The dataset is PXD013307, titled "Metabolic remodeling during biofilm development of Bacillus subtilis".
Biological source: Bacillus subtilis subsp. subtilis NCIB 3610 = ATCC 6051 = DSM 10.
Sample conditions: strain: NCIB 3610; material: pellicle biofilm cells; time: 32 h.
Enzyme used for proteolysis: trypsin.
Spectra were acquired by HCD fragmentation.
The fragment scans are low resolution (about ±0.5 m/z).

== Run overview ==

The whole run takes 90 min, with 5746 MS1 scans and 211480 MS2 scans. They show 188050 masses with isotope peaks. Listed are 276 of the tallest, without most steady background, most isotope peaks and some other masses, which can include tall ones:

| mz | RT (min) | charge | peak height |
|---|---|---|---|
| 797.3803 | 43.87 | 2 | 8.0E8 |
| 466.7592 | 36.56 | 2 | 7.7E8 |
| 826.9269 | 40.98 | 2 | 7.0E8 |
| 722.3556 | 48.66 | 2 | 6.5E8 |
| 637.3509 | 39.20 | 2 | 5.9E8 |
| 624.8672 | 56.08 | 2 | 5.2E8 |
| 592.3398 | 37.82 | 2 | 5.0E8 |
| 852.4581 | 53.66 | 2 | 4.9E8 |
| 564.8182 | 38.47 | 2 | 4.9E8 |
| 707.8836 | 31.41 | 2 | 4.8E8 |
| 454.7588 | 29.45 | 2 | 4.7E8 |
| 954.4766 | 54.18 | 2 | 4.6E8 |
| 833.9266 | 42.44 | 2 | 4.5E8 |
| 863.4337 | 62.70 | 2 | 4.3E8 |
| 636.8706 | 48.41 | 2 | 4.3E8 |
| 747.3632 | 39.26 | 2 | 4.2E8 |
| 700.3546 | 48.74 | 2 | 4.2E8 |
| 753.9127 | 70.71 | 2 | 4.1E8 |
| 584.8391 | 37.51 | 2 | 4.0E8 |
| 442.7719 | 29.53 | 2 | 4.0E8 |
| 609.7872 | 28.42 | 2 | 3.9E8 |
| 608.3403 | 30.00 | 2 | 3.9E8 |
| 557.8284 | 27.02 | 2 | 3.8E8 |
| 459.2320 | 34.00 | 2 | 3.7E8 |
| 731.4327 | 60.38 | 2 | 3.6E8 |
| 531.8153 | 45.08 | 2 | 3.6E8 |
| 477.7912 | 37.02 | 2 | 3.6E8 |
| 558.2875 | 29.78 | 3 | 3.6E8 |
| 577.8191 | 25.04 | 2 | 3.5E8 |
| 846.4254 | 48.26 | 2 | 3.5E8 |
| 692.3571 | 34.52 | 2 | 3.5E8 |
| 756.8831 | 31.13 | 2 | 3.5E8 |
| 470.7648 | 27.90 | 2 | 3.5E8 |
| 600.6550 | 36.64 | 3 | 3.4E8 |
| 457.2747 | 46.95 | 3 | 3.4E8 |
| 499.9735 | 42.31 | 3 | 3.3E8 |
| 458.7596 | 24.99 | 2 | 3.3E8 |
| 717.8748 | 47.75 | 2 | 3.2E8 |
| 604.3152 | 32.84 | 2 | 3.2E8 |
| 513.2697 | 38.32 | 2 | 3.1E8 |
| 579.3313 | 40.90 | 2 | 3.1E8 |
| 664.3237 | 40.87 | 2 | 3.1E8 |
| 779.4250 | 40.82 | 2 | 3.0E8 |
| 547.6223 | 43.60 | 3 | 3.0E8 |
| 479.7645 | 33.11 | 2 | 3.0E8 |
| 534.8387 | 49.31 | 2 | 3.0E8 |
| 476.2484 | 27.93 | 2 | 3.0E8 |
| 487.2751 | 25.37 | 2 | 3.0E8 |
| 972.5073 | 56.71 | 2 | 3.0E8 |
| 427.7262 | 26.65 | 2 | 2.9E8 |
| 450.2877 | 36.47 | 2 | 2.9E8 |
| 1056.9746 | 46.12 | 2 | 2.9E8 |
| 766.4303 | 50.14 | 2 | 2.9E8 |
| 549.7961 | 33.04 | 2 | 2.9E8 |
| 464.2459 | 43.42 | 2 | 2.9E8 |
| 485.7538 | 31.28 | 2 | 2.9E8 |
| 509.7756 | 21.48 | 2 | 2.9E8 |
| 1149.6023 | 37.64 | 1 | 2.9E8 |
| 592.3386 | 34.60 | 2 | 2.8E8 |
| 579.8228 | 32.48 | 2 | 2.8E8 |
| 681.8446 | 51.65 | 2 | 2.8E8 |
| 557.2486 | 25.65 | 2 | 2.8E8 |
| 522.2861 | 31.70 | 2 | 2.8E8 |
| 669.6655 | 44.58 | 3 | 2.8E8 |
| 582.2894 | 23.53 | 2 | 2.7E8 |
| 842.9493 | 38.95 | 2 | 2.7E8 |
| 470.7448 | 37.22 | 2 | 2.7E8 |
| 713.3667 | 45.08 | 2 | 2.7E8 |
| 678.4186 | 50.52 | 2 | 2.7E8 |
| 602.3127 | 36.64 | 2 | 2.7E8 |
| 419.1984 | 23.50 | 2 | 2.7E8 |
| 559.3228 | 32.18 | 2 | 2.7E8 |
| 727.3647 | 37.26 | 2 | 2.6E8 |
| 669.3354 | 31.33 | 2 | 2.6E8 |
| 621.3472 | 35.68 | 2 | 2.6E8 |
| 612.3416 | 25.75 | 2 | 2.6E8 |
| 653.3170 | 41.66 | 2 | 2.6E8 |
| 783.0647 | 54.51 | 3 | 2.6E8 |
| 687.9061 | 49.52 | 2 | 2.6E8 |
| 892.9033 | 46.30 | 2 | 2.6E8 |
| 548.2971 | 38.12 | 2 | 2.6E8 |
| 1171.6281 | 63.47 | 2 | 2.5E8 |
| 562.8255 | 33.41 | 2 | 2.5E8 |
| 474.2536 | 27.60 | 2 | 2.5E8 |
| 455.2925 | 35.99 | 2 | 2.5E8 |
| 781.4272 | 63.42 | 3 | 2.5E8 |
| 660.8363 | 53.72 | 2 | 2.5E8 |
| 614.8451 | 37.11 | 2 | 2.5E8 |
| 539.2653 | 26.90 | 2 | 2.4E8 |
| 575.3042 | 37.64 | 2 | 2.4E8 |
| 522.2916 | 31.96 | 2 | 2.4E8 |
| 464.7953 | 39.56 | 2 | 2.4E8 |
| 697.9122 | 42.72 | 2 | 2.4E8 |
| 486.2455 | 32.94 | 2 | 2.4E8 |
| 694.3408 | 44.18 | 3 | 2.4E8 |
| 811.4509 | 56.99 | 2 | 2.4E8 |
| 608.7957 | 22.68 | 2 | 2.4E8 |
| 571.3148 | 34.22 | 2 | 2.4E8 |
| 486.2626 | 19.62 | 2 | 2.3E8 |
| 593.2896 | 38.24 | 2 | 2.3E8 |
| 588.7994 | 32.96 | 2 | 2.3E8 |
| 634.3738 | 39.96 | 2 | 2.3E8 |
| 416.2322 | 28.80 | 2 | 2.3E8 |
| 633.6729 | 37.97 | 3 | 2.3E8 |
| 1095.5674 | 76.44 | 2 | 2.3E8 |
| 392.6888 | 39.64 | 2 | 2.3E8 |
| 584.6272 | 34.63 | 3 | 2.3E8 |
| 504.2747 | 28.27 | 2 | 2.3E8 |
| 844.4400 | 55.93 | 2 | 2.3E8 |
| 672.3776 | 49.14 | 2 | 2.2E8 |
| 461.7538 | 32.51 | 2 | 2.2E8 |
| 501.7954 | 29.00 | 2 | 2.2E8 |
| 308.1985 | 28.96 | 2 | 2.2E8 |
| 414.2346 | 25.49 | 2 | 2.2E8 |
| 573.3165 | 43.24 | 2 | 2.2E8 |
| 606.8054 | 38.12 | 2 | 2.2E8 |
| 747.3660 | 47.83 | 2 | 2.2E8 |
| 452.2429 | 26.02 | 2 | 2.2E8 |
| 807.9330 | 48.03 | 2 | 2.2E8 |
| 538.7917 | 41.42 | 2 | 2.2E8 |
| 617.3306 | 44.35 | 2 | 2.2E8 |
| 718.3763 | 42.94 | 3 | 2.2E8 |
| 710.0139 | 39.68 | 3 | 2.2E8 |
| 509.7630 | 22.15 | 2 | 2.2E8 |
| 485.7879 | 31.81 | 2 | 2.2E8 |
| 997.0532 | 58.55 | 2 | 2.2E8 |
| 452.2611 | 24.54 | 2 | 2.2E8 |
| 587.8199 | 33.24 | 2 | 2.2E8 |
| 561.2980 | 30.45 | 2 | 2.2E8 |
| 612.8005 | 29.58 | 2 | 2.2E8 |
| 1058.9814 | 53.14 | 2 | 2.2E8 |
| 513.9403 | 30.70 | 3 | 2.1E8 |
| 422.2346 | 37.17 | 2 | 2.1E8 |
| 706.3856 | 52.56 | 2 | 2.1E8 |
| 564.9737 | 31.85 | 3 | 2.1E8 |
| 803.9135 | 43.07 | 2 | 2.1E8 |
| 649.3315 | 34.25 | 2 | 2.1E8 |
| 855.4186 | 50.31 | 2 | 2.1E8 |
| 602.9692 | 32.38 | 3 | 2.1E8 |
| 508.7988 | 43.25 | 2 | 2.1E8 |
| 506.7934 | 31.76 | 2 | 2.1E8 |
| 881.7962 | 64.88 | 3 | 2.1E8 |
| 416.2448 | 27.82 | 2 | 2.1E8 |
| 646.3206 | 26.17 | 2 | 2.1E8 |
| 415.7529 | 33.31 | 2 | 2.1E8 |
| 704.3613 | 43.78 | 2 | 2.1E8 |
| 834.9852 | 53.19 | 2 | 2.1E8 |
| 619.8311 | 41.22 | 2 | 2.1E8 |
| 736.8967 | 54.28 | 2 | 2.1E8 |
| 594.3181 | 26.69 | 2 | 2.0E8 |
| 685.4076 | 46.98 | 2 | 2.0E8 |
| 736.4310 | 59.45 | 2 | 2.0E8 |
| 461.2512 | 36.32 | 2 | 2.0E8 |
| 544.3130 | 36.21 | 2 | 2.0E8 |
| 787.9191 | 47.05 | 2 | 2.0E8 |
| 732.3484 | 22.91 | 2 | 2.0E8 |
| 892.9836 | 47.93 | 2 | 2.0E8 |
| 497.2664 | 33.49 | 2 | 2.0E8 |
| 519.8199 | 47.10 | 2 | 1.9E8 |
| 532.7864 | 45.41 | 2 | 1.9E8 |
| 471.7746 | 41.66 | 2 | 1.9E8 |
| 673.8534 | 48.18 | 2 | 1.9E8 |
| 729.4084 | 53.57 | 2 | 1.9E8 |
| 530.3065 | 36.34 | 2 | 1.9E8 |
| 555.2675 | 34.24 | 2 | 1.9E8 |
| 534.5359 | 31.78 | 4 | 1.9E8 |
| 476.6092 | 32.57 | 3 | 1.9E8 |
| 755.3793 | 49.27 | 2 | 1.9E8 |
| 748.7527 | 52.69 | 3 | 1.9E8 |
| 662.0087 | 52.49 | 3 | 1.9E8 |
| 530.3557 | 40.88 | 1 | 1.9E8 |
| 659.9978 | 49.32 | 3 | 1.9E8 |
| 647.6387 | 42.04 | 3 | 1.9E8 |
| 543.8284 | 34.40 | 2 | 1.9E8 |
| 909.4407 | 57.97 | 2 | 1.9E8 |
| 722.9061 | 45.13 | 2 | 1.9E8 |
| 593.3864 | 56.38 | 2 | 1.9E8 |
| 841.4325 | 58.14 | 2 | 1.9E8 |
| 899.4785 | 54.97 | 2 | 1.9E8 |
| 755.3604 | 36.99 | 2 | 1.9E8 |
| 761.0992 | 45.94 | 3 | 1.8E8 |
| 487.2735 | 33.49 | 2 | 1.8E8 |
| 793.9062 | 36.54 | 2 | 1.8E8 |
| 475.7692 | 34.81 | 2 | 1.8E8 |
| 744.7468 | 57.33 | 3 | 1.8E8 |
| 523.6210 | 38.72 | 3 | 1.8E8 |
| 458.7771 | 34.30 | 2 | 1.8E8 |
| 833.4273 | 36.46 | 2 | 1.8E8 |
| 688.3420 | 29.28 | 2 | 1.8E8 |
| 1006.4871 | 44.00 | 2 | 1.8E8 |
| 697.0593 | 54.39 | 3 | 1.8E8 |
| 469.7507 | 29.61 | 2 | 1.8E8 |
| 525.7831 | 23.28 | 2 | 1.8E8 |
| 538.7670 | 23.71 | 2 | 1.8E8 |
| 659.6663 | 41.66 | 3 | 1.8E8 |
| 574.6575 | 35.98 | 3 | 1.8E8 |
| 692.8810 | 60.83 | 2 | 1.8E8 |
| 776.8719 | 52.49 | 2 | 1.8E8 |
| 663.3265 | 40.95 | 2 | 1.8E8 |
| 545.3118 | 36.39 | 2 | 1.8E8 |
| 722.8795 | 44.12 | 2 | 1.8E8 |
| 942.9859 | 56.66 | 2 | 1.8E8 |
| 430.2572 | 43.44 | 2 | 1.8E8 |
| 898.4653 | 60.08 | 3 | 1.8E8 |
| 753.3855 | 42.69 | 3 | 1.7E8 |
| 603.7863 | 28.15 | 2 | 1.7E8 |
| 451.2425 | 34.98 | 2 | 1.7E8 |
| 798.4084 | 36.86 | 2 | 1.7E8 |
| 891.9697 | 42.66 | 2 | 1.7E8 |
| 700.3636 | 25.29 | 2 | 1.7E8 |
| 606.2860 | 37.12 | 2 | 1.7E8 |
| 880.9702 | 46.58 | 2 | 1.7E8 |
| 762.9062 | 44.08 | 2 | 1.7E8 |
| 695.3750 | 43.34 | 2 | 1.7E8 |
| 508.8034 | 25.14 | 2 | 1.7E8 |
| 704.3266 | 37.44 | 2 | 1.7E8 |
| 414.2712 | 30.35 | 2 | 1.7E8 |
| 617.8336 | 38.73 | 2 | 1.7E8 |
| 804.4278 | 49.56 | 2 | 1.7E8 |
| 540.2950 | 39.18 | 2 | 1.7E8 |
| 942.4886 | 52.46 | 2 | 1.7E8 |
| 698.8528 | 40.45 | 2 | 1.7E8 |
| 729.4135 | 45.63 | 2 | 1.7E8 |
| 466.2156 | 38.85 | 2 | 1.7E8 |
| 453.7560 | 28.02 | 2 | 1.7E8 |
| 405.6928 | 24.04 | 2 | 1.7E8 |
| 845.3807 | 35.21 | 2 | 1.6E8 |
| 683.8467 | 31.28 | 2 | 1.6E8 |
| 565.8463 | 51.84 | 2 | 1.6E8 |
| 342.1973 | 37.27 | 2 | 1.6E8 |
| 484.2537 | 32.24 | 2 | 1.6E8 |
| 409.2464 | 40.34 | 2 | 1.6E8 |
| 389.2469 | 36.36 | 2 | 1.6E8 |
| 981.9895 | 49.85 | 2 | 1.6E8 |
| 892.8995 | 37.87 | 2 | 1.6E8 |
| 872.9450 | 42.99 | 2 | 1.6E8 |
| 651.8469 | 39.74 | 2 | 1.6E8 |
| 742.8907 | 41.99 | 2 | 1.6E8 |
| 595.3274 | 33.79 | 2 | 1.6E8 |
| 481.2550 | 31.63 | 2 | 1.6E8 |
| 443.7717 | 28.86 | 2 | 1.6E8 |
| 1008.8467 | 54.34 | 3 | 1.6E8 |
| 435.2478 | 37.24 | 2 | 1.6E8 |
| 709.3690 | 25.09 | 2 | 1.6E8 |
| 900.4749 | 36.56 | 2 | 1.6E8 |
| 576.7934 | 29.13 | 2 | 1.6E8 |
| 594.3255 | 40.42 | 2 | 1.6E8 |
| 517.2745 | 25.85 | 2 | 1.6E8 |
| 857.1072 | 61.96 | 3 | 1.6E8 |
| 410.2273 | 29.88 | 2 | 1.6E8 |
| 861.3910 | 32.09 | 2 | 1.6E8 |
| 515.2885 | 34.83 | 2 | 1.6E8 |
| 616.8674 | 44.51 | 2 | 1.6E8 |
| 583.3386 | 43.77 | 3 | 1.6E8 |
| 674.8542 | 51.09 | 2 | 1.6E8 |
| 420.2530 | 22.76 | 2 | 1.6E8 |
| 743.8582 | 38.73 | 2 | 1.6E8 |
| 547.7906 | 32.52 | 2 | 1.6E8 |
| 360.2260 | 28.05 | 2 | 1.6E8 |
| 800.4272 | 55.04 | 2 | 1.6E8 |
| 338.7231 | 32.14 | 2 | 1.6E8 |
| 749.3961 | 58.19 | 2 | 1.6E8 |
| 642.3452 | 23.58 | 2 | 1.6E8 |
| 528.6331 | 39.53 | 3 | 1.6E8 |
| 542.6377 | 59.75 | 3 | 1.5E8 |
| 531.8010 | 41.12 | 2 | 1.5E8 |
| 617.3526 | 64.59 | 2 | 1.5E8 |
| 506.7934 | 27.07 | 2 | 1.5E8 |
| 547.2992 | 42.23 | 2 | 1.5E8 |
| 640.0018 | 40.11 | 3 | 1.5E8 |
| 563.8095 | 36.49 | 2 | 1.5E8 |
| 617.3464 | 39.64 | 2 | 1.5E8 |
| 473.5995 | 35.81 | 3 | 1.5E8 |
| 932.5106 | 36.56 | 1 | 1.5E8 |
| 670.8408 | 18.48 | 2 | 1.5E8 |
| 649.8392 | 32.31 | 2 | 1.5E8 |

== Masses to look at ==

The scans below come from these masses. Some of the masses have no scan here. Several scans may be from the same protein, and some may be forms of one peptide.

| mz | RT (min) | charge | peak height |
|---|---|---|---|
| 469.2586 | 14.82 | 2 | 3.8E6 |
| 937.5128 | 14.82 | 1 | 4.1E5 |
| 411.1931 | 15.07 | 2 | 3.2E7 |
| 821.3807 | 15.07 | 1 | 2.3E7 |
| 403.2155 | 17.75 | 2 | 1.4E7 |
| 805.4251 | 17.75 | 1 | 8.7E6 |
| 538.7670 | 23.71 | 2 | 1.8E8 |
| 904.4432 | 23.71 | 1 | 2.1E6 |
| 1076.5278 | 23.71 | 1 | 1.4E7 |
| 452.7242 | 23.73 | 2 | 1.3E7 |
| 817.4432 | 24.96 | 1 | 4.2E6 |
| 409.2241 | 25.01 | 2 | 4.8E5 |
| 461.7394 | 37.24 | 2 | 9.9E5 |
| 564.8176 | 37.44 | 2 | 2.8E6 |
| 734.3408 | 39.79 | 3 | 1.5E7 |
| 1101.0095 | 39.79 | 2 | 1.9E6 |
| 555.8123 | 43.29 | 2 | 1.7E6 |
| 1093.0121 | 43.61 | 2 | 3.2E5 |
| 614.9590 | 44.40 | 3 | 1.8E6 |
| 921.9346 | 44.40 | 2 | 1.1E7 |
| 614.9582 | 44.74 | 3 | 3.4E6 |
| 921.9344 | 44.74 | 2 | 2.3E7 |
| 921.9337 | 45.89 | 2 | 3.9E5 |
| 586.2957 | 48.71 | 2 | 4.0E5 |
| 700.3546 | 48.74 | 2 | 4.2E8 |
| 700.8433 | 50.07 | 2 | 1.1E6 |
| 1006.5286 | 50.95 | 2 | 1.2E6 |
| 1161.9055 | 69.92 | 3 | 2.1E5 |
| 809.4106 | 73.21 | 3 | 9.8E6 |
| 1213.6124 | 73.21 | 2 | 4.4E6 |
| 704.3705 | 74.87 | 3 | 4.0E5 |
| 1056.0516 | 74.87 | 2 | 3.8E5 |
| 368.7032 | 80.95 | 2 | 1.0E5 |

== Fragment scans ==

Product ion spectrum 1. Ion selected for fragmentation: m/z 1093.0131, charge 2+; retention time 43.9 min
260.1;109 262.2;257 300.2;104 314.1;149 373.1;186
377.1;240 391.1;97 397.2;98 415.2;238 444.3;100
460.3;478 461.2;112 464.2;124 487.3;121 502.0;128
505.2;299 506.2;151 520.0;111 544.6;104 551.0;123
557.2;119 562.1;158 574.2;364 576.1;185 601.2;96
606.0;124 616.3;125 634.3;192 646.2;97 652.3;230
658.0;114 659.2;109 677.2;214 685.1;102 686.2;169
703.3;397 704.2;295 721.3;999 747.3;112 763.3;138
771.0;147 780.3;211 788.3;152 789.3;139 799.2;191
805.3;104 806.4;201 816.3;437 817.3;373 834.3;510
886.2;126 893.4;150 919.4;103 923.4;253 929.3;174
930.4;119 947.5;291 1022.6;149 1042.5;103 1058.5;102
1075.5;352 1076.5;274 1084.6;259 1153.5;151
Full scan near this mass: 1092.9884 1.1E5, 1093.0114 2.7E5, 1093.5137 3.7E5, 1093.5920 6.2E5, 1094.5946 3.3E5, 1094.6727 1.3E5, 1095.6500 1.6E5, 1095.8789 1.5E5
Peptide call: TPTDFDQVQMEIQFKDDK
Confidence in the match: 0.99
What each peak is: 505.2 -> y4, 262.2 -> y2, 377.1 -> y3, 415.2 -> b4, 652.3 -> y5, 677.2 -> b6, 780.3 -> y6, 634.3 -> y5-H2O, 562.1 -> b5, 788.3 -> b7-NH3, 1153.5 -> y9, 893.4 -> y7, 1022.6 -> y8, 763.3 -> y6-NH3, 805.3 -> b7, 300.2 -> b3, 1042.5 -> y17++, 397.2 -> b4-H2O

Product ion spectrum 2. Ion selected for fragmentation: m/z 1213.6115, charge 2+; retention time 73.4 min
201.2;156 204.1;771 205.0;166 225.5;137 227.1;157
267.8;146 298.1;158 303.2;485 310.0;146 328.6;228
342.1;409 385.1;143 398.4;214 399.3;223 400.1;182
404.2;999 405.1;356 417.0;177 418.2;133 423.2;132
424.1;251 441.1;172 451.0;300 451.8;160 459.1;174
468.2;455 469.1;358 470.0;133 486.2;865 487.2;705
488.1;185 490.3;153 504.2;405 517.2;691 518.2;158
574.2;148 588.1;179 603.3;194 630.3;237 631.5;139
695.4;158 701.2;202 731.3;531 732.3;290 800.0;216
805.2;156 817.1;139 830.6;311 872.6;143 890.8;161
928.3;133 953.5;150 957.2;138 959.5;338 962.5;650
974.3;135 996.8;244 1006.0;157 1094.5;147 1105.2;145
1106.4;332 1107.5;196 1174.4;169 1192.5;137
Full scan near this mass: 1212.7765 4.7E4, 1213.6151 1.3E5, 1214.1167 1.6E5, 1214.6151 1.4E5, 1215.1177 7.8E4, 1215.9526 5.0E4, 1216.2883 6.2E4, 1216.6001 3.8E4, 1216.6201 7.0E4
Peptide call: GGSNTSPEDFLSQFEVTLLTVGK
Confidence in the match: 0.99
What each peak is: 404.2 -> y4, 486.2 -> b6-H2O, 204.1 -> y2, 517.2 -> y5, 962.5 -> y17++, 731.3 -> y7, 303.2 -> y3, 504.2 -> b6, 405.1 -> y4 isotope, 959.5 -> y9, 1106.4 -> y10, 830.6 -> y8, 732.3 -> y7 isotope, 630.3 -> y6, 1107.5 -> y10 isotope, 417.0 -> b5, 1174.4 -> b12-H2O, 298.1 -> b4-H2O, 518.2 -> y5 isotope, 1192.5 -> b12, 974.3 -> b10-H2O

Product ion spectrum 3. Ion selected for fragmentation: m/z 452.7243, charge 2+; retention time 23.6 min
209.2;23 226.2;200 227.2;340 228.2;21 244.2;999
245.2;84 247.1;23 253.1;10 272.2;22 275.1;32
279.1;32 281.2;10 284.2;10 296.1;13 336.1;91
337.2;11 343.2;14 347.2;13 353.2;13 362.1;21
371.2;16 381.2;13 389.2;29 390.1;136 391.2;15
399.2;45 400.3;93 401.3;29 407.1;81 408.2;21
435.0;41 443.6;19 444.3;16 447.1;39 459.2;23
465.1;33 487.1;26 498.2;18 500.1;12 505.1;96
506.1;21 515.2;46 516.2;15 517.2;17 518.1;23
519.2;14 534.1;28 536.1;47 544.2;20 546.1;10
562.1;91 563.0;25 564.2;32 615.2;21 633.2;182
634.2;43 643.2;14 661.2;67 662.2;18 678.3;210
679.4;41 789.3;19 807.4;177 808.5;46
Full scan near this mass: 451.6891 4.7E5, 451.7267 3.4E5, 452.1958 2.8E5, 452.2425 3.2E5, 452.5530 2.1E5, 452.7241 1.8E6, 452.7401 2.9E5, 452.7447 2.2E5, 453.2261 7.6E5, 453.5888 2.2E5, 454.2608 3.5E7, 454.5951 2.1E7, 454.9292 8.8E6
Peptide call: PEYDGVPK
Confidence in the match: 0.99
What each peak is: 244.2 -> y2, 227.2 -> b2, 678.3 -> y6, 807.4 -> y7, 390.1 -> b3, 505.1 -> b4, 400.3 -> y4, 562.1 -> b5, 515.2 -> y5, 808.5 -> y7 isotope, 679.4 -> y6 isotope, 401.3 -> y4 isotope, 487.1 -> b4-H2O, 563.0 -> b5 isotope, 209.2 -> b2-H2O, 362.1 -> a3, 506.1 -> b4 isotope, 544.2 -> b5-H2O, 516.2 -> y5 isotope, 391.2 -> b3 isotope

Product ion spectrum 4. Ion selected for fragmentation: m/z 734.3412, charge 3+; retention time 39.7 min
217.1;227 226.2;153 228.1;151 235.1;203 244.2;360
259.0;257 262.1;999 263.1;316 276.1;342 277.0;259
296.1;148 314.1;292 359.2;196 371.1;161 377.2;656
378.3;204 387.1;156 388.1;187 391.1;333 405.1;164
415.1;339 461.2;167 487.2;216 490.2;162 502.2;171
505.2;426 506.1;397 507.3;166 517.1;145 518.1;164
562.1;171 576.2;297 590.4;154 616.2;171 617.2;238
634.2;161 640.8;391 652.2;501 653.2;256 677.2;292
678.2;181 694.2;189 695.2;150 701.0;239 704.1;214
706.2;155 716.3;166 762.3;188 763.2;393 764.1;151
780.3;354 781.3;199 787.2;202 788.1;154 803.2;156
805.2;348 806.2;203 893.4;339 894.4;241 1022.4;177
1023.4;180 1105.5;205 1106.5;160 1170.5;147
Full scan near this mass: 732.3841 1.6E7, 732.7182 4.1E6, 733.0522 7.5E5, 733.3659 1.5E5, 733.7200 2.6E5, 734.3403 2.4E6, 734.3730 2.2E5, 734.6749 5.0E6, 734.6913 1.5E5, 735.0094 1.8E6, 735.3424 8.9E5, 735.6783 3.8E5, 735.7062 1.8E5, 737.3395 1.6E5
Against scan 1, the neutral mass is about 15.99 Da heavier. The peaks in common include scan 1's b7, y2, y3, y4, y5, y6, y7 and y8.
Peptide call: TPTDFDQVQM(ox)EIQFKDDK
Confidence in the match: 0.99
What each peak is: 262.1 -> y2, 377.2 -> y3, 652.2 -> y5, 505.2 -> y4, 763.2 -> y12++, 780.3 -> y6, 805.2 -> b7, 415.1 -> b4, 893.4 -> y7, 677.2 -> b6, 653.2 -> y5 isotope, 894.4 -> y7 isotope, 487.2 -> y4-H2O, 378.3 -> y3 isotope, 806.2 -> b7 isotope, 781.3 -> y6 isotope, 762.3 -> y6-H2O, 1022.4 -> y8, 562.1 -> b5, 387.1 -> a4, 590.4 -> b10++

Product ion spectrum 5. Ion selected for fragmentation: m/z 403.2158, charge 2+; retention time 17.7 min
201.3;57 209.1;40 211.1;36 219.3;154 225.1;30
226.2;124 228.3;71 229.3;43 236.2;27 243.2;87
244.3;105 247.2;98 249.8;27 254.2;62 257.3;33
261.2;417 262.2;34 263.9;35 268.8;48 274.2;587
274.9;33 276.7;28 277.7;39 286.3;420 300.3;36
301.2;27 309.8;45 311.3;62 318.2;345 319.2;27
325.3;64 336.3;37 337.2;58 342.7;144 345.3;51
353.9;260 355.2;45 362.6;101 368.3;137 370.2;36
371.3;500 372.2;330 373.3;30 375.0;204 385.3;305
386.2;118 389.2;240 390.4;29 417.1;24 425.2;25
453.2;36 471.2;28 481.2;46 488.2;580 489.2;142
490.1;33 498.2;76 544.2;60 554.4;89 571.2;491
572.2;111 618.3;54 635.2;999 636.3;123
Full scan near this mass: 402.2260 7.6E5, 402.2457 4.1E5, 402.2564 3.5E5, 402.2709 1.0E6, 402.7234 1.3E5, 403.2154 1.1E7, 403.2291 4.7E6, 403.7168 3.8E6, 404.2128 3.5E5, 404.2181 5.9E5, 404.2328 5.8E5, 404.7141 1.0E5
Peptide call: GLM(ox)VQNK
Confidence in the match: 0.99
What each peak is: 635.2 -> y5, 488.2 -> y4, 371.3 -> y3-H2O, 261.2 -> y2, 318.2 -> b3 or y5++, 389.2 -> y3, 489.2 -> y4 isotope, 636.3 -> y5 isotope, 243.2 -> y2-H2O, 618.3 -> y5-NH3, 390.4 -> y3 isotope, 417.1 -> b4

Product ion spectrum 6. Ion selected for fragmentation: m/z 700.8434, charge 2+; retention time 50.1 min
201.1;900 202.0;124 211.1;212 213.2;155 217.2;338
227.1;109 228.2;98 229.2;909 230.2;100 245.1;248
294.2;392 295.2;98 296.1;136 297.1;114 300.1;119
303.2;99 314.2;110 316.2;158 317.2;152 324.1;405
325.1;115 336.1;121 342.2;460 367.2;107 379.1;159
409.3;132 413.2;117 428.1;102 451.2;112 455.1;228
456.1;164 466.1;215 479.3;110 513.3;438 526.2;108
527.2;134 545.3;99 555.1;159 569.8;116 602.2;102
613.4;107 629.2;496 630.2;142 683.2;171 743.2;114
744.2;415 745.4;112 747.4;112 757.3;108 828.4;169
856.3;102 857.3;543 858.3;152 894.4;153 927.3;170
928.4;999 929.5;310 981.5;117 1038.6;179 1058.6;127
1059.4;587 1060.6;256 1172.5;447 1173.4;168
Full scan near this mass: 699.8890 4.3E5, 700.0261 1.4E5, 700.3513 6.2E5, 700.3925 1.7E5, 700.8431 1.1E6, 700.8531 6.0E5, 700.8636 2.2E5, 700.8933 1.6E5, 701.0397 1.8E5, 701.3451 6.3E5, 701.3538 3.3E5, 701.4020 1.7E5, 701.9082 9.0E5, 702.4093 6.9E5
Peptide call: EVLMALN(deam)YGDFK
Confidence in the match: 0.98
What each peak is: 928.4 -> y8, 229.2 -> b2, 201.1 -> a2, 1059.4 -> y9, 857.3 -> y7, 629.2 -> y5, 342.2 -> b3, 1172.5 -> y10, 744.2 -> y6, 324.1 -> b3-H2O, 294.2 -> y2, 929.5 -> y8 isotope, 1060.6 -> y9 isotope, 466.1 -> y4, 211.1 -> b2-H2O, 1173.4 -> y10 isotope, 858.3 -> y7 isotope, 630.2 -> y5 isotope, 409.3 -> y3, 745.4 -> y6 isotope, 314.2 -> a3, 526.2 -> b5-H2O

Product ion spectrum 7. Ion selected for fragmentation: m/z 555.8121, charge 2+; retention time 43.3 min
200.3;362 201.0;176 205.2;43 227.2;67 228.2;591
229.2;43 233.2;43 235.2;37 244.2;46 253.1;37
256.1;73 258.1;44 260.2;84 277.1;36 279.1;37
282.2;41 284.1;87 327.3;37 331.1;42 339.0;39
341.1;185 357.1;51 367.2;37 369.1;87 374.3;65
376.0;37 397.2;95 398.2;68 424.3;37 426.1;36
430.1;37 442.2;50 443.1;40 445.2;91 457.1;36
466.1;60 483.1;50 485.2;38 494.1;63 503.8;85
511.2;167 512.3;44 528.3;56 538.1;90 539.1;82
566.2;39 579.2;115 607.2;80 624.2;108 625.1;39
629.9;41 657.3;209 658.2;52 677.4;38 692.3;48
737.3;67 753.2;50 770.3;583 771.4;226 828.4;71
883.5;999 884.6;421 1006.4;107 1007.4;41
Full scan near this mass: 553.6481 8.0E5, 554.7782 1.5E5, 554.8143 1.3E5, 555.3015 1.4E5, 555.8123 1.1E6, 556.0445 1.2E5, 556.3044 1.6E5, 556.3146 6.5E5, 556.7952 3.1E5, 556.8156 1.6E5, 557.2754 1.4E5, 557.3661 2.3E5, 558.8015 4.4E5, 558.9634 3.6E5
Peptide call: NIILD(-h2o)DANLK
Confidence in the match: 0.45
Lower-ranked matches: NIILDD(-h2o)ANLK, probability 0.45
Localization is not certain.
What each peak is (top candidate): 883.5 -> y8, 228.2 -> b2, 770.3 -> y7, 884.6 -> y8 isotope, 771.4 -> y7 isotope, 657.3 -> y6, 341.1 -> b3, 445.2 -> y4, 260.2 -> y2, 737.3 -> b7, 374.3 -> y3, 658.2 -> y6 isotope

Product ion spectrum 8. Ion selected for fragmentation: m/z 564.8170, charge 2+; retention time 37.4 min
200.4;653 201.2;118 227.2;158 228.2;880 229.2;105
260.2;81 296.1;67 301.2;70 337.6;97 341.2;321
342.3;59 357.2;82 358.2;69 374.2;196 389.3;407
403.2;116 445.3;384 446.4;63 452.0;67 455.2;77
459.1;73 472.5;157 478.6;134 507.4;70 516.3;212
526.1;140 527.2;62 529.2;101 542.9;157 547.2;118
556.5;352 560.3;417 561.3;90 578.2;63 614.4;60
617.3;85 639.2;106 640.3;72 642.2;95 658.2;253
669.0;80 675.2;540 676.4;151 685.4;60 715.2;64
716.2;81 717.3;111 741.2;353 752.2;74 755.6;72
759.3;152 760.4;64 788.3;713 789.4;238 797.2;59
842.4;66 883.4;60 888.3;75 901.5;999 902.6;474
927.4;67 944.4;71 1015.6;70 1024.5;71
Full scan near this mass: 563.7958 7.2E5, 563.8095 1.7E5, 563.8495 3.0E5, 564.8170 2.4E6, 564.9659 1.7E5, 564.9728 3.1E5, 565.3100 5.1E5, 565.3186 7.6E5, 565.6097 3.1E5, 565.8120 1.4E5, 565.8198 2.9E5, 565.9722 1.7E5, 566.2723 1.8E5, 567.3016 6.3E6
Peptide call: NIILDDANLK
Confidence in the match: 0.99
What each peak is: 901.5 -> y8, 228.2 -> b2, 788.3 -> y7, 675.2 -> y6, 902.6 -> y8 isotope, 560.3 -> y5, 445.3 -> y4, 341.2 -> b3, 658.2 -> y6-NH3, 789.4 -> y7 isotope, 374.2 -> y3, 561.3 -> y5 isotope, 357.2 -> y3-NH3, 260.2 -> y2, 446.4 -> y4 isotope, 883.4 -> y8-H2O

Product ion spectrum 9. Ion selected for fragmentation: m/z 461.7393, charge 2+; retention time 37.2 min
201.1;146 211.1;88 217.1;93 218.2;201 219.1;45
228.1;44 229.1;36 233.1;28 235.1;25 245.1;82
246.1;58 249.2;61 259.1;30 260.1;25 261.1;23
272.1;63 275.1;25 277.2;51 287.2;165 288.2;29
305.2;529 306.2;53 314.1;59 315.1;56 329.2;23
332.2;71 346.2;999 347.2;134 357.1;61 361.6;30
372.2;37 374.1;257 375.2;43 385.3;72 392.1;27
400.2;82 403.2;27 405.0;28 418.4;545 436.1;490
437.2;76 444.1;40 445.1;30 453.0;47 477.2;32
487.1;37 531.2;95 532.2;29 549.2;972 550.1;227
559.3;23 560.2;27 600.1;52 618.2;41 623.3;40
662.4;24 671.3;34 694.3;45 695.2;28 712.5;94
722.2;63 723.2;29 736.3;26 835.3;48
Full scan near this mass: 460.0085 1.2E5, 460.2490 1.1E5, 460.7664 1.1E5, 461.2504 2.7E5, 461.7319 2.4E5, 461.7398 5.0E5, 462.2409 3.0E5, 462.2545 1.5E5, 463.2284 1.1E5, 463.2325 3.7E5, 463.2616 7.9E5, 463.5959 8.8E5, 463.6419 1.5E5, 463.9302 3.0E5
Peptide call: D(-h2o)LYLMSAK
Confidence in the match: 0.85
What each peak is: 346.2 -> a3, 549.2 -> y5, 305.2 -> y3, 436.1 -> y4, 374.1 -> b3, 550.1 -> y5 isotope, 218.2 -> y2, 287.2 -> y3-H2O, 201.1 -> y2-NH3, 531.2 -> y5-H2O, 712.5 -> y6, 211.1 -> b2, 437.2 -> y4 isotope, 375.2 -> b3 isotope, 618.2 -> b5

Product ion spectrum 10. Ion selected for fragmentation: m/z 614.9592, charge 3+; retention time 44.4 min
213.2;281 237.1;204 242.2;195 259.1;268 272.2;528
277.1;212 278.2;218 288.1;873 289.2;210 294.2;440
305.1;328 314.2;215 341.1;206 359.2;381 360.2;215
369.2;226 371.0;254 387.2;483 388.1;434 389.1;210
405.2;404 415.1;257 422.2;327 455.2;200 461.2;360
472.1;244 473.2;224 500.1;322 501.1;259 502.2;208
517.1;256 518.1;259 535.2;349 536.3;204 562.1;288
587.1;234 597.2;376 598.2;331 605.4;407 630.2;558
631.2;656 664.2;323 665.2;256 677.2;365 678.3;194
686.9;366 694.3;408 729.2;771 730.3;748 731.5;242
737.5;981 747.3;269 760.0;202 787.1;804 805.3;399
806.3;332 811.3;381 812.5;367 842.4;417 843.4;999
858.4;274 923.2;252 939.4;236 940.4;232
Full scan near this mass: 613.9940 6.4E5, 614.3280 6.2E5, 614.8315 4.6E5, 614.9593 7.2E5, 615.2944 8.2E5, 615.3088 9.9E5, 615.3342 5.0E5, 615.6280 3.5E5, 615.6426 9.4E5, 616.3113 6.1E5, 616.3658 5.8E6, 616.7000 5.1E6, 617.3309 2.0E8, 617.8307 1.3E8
Relative to scan 4, this peptide measures about 358.15 Da lighter. Shared peaks include scan 4's b4, b5, b6 and b7. Shifted by that mass: scan 4's y5 to 294.2 (y2 here), y6 to 422.2 (y3 here), y7 to 535.2 (y4 here), y8 to 664.2 (y5 here).
Peptide call: TPTDFDQVQM(ox)EIQFK
Confidence in the match: 0.99
What each peak is: 272.2 -> a3, 294.2 -> y2, 805.3 -> b7, 811.3 -> y6, 677.2 -> b6, 535.2 -> y4, 422.2 -> y3, 664.2 -> y5, 562.1 -> b5, 415.1 -> b4, 939.4 -> y7, 277.1 -> y2-NH3, 678.3 -> b6 isotope

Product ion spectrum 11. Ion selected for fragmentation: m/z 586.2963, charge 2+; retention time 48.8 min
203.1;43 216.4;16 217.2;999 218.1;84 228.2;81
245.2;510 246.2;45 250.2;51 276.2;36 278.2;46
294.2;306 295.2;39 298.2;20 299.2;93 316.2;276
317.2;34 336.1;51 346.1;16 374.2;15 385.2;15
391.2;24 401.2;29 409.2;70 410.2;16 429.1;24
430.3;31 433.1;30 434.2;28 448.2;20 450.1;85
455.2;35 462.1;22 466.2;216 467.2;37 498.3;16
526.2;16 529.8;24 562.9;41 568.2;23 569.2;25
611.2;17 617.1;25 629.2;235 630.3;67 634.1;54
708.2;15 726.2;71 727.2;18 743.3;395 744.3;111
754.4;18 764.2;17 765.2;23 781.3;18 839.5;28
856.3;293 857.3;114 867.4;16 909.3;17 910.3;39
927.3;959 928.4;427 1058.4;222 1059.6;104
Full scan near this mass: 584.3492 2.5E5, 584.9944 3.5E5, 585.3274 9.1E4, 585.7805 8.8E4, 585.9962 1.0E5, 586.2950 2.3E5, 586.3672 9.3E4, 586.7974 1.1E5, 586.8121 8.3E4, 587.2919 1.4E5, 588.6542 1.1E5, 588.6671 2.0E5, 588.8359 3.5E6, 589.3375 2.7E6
Against scan 6, the neutral mass is about 229.09 Da lighter. Recurring here: that scan's y2, y3, y4 and y5.
Peptide call: LMALNYGDFK
Confidence in the match: 0.99
What each peak is: 217.2 -> a2, 927.3 -> y8, 245.2 -> b2, 928.4 -> y8 isotope, 743.3 -> y6, 294.2 -> y2, 856.3 -> y7, 316.2 -> b3, 629.2 -> y5, 1058.4 -> y9, 466.2 -> y4, 857.3 -> y7 isotope, 744.3 -> y6 isotope, 1059.6 -> y9 isotope, 726.2 -> y6-NH3, 409.2 -> y3, 630.3 -> y5 isotope, 910.3 -> y8-NH3, 467.2 -> y4 isotope, 276.2 -> y2-H2O, 401.2 -> a4, 391.2 -> y3-H2O, 529.8 -> y9++, 448.2 -> y4-H2O, 727.2 -> y6-NH3 isotope, 611.2 -> y5-H2O, 410.2 -> y3 isotope

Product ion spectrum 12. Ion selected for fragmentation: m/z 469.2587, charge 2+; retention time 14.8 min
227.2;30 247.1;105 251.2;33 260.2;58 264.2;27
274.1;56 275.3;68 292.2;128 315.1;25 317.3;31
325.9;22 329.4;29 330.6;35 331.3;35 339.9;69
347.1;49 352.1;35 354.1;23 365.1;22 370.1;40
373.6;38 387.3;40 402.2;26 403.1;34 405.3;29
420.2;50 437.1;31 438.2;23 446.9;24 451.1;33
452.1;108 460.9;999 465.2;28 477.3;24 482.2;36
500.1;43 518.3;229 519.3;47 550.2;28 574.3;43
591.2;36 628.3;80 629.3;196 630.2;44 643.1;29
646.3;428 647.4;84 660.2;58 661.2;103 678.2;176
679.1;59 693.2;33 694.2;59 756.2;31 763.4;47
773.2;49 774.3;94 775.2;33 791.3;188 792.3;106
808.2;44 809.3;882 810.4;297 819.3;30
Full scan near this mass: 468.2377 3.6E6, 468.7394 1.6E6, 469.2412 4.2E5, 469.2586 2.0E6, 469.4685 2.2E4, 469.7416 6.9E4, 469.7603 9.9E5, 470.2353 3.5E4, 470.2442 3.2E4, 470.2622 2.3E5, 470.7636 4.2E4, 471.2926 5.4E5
Peptide call: KYQGNSIK
Confidence in the match: 0.99
What each peak is: 809.3 -> y7, 646.3 -> y6, 810.4 -> y7 isotope, 518.3 -> y5, 629.3 -> y6-NH3, 791.3 -> b7, 678.2 -> b6, 292.2 -> b2, 792.3 -> b7 isotope, 661.2 -> b6-NH3, 774.3 -> b7-NH3, 647.4 -> y6 isotope, 628.3 -> y6-H2O, 679.1 -> b6 isotope, 660.2 -> b6-H2O, 260.2 -> y2, 274.1 -> b2-H2O, 420.2 -> b3, 347.1 -> y3, 519.3 -> y5 isotope, 630.2 -> y6-NH3 isotope, 574.3 -> b5-NH3, 591.2 -> b5, 403.1 -> b3-NH3, 775.2 -> b7-NH3 isotope, 264.2 -> a2, 402.2 -> b3-H2O, 477.3 -> b4

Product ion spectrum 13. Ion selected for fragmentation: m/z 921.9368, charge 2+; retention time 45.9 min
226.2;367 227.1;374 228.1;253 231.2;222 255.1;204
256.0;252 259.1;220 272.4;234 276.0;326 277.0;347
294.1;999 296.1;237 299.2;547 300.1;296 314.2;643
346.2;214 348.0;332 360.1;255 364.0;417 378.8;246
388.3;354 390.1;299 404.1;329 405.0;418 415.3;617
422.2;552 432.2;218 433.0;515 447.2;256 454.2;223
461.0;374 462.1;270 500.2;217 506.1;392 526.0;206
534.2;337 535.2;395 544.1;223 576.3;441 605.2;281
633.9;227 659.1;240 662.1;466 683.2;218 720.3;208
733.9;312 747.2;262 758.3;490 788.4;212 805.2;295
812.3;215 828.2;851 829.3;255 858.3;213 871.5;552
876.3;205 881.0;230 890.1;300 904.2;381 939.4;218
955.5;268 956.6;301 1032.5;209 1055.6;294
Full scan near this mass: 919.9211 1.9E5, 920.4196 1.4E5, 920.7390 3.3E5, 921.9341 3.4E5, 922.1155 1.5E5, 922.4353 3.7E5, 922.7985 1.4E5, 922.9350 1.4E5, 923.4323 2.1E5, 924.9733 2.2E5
The same neutral mass as scan 10, in a different charge state, but 2 min later. Recurring here: that scan's b4, b7, y2, y3, y4 and y7.
Peptide call: TPTDFDQVQM(ox)EIQFK
Confidence in the match: 0.99
What each peak is: 294.1 -> y2, 415.3 -> b4, 871.5 -> y14++, 422.2 -> y3, 535.2 -> y4, 904.2 -> b8, 404.1 -> y3-H2O, 276.0 -> y2-H2O, 805.2 -> b7, 659.1 -> b6-H2O, 544.1 -> b5-H2O, 939.4 -> y7, 1032.5 -> b9

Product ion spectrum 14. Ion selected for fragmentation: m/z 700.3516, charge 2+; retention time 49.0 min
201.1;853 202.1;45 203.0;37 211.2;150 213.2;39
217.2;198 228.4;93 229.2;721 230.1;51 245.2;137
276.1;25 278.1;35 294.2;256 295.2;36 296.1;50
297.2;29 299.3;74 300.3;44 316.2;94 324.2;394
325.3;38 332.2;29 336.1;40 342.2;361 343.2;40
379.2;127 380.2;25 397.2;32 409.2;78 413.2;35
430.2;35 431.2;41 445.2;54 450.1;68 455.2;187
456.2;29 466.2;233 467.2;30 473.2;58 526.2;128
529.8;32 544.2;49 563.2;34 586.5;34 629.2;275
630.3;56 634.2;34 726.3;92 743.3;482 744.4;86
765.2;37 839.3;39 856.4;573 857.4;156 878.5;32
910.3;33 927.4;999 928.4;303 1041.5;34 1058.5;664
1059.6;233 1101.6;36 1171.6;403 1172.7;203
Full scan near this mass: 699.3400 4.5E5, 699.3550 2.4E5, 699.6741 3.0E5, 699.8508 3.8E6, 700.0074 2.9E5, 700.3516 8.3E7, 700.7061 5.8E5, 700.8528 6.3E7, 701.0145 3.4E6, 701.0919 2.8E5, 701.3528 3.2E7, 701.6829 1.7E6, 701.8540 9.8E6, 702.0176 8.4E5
Against scan 6, the neutral mass is about 0.98 Da lighter. The peaks in common include that scan's b2, b3, y2, y3, y4 and y5.
Peptide call: EVLMALNYGDFK
Confidence in the match: 0.99
What each peak is: 927.4 -> y8, 201.1 -> a2, 229.2 -> b2, 1058.5 -> y9, 856.4 -> y7, 743.3 -> y6, 1171.6 -> y10, 324.2 -> b3-H2O, 342.2 -> b3, 928.4 -> y8 isotope, 629.2 -> y5, 294.2 -> y2, 466.2 -> y4, 1059.6 -> y9 isotope, 1172.7 -> y10 isotope, 455.2 -> b4-H2O, 857.4 -> y7 isotope, 211.2 -> b2-H2O, 526.2 -> b5-H2O, 726.3 -> y6-NH3, 744.4 -> y6 isotope, 409.2 -> y3, 473.2 -> b4, 630.3 -> y5 isotope, 445.2 -> a4, 544.2 -> b5, 839.3 -> y7-NH3, 1041.5 -> y9-NH3, 910.3 -> y8-NH3, 529.8 -> y9++, 467.2 -> y4 isotope, 276.1 -> y2-H2O

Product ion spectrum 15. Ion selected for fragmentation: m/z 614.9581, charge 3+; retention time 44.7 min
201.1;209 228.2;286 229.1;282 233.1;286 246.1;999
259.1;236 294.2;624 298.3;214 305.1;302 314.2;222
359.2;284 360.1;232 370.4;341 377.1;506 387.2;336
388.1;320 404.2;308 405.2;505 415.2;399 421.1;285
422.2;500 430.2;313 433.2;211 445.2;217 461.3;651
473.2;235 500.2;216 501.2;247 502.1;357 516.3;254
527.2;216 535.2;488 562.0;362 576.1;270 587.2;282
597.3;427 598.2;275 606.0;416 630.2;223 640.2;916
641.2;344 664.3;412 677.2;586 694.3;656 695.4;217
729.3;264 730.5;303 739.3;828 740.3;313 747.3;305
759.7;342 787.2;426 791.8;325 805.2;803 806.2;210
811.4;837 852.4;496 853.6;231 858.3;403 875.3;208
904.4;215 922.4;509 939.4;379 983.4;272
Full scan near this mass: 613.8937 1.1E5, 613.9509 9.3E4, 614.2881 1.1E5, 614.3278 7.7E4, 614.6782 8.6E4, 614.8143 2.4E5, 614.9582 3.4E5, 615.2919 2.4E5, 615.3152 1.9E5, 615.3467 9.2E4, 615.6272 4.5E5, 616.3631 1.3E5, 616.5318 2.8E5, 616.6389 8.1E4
The same precursor as scan 10 and at about the same time. Shared peaks include that scan's b4, b6, y2, y3, y4, y5, y6 and y7.
Peptide call: TPTDFDQVQM(ox)EIQFK
Confidence in the match: 0.99
What each peak is: 811.4 -> y6, 294.2 -> y2, 677.2 -> b6, 422.2 -> y3, 535.2 -> y4, 664.3 -> y5, 415.2 -> b4, 939.4 -> y7, 404.2 -> y3-H2O, 904.4 -> b8

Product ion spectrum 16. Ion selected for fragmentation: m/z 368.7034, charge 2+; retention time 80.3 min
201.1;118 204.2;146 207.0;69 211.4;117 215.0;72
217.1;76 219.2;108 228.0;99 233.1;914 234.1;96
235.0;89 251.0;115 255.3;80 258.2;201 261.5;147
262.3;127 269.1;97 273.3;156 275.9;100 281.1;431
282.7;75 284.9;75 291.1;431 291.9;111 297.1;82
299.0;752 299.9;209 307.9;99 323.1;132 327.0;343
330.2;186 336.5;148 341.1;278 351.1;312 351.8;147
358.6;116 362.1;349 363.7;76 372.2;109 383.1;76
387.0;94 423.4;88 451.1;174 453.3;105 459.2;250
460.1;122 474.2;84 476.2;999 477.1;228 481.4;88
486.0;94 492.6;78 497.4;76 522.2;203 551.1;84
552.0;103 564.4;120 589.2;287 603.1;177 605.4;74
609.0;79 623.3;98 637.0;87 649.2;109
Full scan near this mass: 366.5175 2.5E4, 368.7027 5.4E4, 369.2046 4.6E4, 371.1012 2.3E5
Peptide call: FLNASGK
Confidence in the match: 0.98
What each peak is: 476.2 -> y5, 233.1 -> a2, 291.1 -> y3, 362.1 -> y4, 589.2 -> y6, 477.1 -> y5 isotope, 204.2 -> y2

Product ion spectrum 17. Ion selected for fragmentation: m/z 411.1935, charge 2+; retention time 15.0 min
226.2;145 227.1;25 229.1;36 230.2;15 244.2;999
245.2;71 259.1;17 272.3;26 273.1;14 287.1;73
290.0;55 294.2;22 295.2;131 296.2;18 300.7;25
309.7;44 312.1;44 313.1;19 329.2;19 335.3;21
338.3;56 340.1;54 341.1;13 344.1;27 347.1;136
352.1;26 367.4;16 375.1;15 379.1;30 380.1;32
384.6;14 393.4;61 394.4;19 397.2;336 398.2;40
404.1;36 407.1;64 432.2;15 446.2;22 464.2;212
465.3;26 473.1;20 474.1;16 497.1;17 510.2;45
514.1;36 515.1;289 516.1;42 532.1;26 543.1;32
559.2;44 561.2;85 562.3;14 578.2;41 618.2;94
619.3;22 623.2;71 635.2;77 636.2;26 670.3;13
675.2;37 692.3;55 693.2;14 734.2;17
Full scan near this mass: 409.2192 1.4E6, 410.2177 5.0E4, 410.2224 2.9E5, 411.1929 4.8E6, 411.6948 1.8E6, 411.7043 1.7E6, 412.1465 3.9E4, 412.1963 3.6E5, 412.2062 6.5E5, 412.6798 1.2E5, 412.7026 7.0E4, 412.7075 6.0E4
Peptide call: EGGNGYPK
Confidence in the match: 0.99
What each peak is: 244.2 -> y2 or b3, 397.2 -> b5-H2O, 464.2 -> y4, 226.2 -> y2-H2O or b3-H2O, 347.1 -> y7++, 618.2 -> y6-NH3, 561.2 -> b6-NH3 or y5-NH3, 635.2 -> y6, 407.1 -> y3, 692.3 -> y7, 340.1 -> b4-H2O, 465.3 -> y4 isotope, 636.2 -> y6 isotope, 619.3 -> y6-NH3 isotope, 693.2 -> y7 isotope

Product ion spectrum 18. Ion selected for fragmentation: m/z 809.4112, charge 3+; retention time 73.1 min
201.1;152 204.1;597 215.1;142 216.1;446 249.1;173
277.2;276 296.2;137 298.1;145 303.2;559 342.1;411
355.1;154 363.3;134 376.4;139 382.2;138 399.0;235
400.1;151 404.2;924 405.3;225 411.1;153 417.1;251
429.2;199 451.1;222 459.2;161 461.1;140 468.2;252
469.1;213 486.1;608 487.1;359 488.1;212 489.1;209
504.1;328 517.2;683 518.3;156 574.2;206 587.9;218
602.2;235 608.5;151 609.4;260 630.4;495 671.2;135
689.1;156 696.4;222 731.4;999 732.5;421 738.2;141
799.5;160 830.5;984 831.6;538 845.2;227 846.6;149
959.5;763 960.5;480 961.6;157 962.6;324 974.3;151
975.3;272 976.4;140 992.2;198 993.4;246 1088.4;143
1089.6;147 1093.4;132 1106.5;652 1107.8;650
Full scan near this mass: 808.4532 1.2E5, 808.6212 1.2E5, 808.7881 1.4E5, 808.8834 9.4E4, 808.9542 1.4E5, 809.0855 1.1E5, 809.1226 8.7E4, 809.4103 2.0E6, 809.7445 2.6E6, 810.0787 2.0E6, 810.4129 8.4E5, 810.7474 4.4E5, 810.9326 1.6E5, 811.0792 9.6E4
Same neutral mass as scan 2, at another charge and at about the same time. Recurring here: scan 2's y3, y4, y5, y6, y7, y8, y9 and y10.
Peptide call: GGSNTSPEDFLSQFEVTLLTVGK
Confidence in the match: 0.99
What each peak is: 731.4 -> y7, 830.5 -> y8, 404.2 -> y4, 959.5 -> y9, 517.2 -> y5, 1106.5 -> y10, 486.1 -> b6-H2O, 204.1 -> y2, 303.2 -> y3, 831.6 -> y8 isotope, 630.4 -> y6, 960.5 -> y9 isotope, 732.5 -> y7 isotope, 504.1 -> b6, 975.3 -> b10-NH3, 417.1 -> b5, 399.0 -> b5-H2O, 845.2 -> b9, 405.3 -> y4 isotope, 587.9 -> b12-H2O++, 992.2 -> b10, 518.3 -> y5 isotope, 974.3 -> b10-H2O, 1089.6 -> y10-NH3, 298.1 -> b4-H2O, 976.4 -> b10-NH3 isotope

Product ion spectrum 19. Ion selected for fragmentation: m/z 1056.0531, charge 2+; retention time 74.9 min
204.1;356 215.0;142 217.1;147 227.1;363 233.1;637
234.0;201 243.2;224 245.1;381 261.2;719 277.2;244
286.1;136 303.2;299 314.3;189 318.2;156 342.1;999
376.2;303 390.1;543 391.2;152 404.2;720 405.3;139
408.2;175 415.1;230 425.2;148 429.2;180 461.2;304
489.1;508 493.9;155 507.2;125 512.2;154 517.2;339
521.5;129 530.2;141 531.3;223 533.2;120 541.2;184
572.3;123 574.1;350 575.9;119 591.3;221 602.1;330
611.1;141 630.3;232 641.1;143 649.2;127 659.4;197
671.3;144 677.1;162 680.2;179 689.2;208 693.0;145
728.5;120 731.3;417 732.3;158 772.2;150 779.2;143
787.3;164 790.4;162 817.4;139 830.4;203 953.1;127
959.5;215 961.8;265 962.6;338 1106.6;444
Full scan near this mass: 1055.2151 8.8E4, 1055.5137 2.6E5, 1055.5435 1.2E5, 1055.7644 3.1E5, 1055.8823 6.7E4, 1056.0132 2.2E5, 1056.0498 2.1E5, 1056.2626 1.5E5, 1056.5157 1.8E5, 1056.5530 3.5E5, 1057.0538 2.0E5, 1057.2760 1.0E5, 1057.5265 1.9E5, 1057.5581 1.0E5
Against scan 2, the neutral mass is about 315.12 Da lighter. Recurring here: that scan's y3, y4, y5, y6, y7, y8, y9 and y10.
Peptide call: TSPEDFLSQFEVTLLTVGK
Confidence in the match: 0.99
What each peak is: 404.2 -> y4, 1106.6 -> y10, 731.3 -> y7, 204.1 -> y2, 517.2 -> y5, 303.2 -> y3, 630.3 -> y6, 415.1 -> b4, 959.5 -> y9, 830.4 -> y8, 790.4 -> b7, 677.1 -> b6, 732.3 -> y7 isotope, 512.2 -> b5-H2O, 530.2 -> b5, 405.3 -> y4 isotope, 286.1 -> b3, 649.2 -> a6

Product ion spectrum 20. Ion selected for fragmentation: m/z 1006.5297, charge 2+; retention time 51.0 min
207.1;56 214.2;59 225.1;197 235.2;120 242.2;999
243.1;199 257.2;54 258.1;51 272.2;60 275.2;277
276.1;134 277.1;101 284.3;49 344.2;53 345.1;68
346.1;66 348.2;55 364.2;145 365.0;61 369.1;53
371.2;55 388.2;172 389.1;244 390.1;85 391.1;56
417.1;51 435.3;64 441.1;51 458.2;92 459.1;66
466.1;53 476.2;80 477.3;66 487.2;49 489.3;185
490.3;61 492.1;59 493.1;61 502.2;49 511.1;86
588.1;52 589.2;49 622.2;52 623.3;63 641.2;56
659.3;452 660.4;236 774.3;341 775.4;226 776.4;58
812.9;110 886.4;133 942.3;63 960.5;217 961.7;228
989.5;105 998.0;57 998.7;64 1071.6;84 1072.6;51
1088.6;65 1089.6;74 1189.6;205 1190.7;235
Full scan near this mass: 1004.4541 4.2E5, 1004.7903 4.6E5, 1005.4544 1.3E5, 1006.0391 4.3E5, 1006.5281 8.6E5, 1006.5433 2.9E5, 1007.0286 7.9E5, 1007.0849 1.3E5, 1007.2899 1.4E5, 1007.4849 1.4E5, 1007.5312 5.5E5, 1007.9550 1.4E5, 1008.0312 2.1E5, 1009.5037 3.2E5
Peptide call: LQFSFEATQWN(deam)GLTIKK
Confidence in the match: 0.98
What each peak is: 242.2 -> b2, 659.3 -> y6, 774.3 -> y7, 275.2 -> y2, 389.1 -> b3, 660.4 -> y6 isotope, 960.5 -> y8, 1189.6 -> y10, 225.1 -> b2-NH3, 489.3 -> y4, 388.2 -> y3, 886.4 -> y15++, 458.2 -> b4-H2O, 390.1 -> b3 isotope, 1071.6 -> y9-NH3, 476.2 -> b4, 1088.6 -> y9, 623.3 -> b5, 490.3 -> y4 isotope, 214.2 -> a2, 257.2 -> y2-H2O, 1072.6 -> y9-NH3 isotope

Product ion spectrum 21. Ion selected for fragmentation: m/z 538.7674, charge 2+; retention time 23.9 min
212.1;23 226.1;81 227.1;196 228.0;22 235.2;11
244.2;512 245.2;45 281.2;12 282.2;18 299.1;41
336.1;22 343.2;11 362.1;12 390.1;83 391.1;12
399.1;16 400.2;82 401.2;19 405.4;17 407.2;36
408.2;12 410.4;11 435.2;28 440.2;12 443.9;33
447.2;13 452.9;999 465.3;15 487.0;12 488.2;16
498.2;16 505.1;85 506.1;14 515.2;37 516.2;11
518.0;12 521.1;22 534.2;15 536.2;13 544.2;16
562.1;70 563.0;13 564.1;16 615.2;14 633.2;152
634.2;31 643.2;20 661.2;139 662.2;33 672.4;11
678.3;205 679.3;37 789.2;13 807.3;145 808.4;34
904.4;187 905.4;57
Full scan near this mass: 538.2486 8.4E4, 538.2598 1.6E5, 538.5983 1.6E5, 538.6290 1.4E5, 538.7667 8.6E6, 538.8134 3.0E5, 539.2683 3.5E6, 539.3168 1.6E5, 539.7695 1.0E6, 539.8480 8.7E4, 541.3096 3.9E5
Relative to scan 3, the neutral mass is about 172.09 Da heavier. The two peak together, so the shorter may have broken off the longer in the ion source. Recurring here: scan 3's y2, y4, y5, y6 and y7. Shifted by that mass: that scan's b3 to 562.1 (b5 here).
Peptide call: TAPEYDGVPK
Confidence in the match: 0.99
What each peak is: 452.9 -> y8++, 244.2 -> y2, 678.3 -> y6, 227.1 -> y2-NH3, 904.4 -> y8, 807.3 -> y7, 661.2 -> y6-NH3, 400.2 -> y4, 226.1 -> y2-H2O, 562.1 -> b5, 905.4 -> y8 isotope, 515.2 -> y5, 679.3 -> y6 isotope, 808.4 -> y7 isotope, 662.2 -> y6-NH3 isotope, 401.2 -> y4 isotope, 563.0 -> b5 isotope, 516.2 -> y5 isotope

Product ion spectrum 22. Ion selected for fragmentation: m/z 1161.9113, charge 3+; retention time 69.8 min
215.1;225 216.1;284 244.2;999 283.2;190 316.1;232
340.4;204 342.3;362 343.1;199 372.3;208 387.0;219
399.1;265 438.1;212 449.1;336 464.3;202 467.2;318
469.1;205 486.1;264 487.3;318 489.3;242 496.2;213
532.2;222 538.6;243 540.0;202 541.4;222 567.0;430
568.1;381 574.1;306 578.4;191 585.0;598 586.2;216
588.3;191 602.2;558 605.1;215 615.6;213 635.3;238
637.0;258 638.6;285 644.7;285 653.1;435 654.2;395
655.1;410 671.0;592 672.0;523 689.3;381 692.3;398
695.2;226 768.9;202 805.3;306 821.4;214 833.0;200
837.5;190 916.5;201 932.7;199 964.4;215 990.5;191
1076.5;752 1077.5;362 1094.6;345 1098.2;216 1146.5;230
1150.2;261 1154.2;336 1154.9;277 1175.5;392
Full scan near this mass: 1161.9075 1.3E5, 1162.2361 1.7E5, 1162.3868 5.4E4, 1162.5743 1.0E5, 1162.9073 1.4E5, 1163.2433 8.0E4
Compared with scan 17, the neutral mass is about 2662.34 Da heavier. The peaks in common include scan 17's y4, y6 and y7.
Peptide call: ANGGSNTSPEDFLSQFEVTLLTVGK(but)EGGNGYPK
Confidence in the match: 0.90
What each peak is: 244.2 -> y2, 1076.5 -> y10, 602.2 -> b7, 692.3 -> y7, 1175.5 -> y11, 689.3 -> b8, 1077.5 -> y10 isotope, 1154.2 -> y21++, 1154.9 -> b22++, 635.3 -> y6, 215.1 -> a3, 387.0 -> b5, 821.4 -> y8, 464.3 -> y4, 916.5 -> y17++, 990.5 -> y18++, 588.3 -> y11++, 283.2 -> b4-NH3

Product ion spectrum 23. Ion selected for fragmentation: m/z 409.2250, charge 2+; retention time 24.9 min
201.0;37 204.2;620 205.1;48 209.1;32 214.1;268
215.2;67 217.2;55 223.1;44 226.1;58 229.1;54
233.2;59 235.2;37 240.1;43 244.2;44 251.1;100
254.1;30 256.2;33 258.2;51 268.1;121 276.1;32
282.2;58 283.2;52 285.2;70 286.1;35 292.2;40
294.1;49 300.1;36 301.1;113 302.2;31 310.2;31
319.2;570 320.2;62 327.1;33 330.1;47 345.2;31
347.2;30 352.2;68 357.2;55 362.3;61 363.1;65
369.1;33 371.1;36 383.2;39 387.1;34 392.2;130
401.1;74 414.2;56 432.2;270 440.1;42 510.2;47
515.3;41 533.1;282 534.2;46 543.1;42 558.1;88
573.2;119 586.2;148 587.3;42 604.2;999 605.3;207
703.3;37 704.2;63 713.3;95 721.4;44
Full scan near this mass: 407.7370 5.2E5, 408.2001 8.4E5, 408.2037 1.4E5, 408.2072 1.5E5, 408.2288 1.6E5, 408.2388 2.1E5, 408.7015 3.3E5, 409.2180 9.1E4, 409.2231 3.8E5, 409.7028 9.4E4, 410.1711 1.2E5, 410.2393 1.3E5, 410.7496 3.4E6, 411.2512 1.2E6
Peptide call: NVATIDGK
Confidence in the match: 0.99
What each peak is: 604.2 -> y6, 204.2 -> y2, 319.2 -> y3, 533.1 -> y5, 432.2 -> y4, 214.1 -> b2, 605.3 -> y6 isotope, 268.1 -> b3-NH3, 301.1 -> y3-H2O, 285.2 -> b3, 414.2 -> y4-H2O, 534.2 -> y5 isotope, 515.3 -> y5-H2O, 703.3 -> y7

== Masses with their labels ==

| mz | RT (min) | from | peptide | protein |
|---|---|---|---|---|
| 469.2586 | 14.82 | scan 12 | KYQGNSIK | tasA |
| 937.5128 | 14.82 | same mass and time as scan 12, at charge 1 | KYQGNSIK | tasA |
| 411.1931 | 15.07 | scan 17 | EGGNGYPK | tasA |
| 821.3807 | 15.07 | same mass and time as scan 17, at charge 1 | EGGNGYPK | tasA |
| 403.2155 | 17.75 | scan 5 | GLM(ox)VQNK | tasA |
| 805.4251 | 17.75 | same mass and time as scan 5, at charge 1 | GLM(ox)VQNK | tasA |
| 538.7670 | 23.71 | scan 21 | TAPEYDGVPK | tasA |
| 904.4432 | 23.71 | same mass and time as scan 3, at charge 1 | PEYDGVPK | tasA |
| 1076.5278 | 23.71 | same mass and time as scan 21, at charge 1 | TAPEYDGVPK | tasA |
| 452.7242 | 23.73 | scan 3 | PEYDGVPK | tasA |
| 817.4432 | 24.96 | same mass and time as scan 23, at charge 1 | NVATIDGK | tasA |
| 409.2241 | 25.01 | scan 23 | NVATIDGK | tasA |
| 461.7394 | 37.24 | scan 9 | D(-h2o)LYLMSAK | tasA |
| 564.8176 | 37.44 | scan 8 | NIILDDANLK | tasA |
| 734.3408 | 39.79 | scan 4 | TPTDFDQVQM(ox)EIQFKDDK | tasA |
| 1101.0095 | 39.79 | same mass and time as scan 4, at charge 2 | TPTDFDQVQM(ox)EIQFKDDK | tasA |
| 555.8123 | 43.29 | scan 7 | NIILD(-h2o)DANLK (site uncertain) | tasA |
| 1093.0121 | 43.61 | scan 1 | TPTDFDQVQMEIQFKDDK | tasA |
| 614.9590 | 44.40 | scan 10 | TPTDFDQVQM(ox)EIQFK | tasA |
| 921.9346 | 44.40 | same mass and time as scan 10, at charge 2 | TPTDFDQVQM(ox)EIQFK | tasA |
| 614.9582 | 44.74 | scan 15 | TPTDFDQVQM(ox)EIQFK | tasA |
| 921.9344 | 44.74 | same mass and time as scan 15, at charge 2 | TPTDFDQVQM(ox)EIQFK | tasA |
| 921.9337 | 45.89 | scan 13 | TPTDFDQVQM(ox)EIQFK | tasA |
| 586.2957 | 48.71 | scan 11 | LMALNYGDFK | tasA |
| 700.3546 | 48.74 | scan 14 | EVLMALNYGDFK | tasA |
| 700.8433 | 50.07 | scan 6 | EVLMALN(deam)YGDFK | tasA |
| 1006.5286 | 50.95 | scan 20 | LQFSFEATQWN(deam)GLTIKK | tasA |
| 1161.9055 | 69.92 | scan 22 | ANGGSNTSPEDFLSQFEVTLLTVGK(but)EGGNGYPK | tasA |
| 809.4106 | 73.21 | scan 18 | GGSNTSPEDFLSQFEVTLLTVGK | tasA |
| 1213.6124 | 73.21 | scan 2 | GGSNTSPEDFLSQFEVTLLTVGK | tasA |
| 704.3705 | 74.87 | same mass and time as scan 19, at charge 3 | TSPEDFLSQFEVTLLTVGK | tasA |
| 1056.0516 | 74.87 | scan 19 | TSPEDFLSQFEVTLLTVGK | tasA |
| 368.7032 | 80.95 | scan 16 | FLNASGK | tasA |

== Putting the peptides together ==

- Scans 1, 2, 3, 4, 5, 6, 7, 8, 9, 10, 11, 12, 13, 14, 15, 16, 17, 18, 19, 20, 21, 22 and 23: 17 peptides of Major biofilm matrix component (tasA, P54507). These scans cover residues 82-144, 161-167, 169-204 and 210-240 of its 261 residues.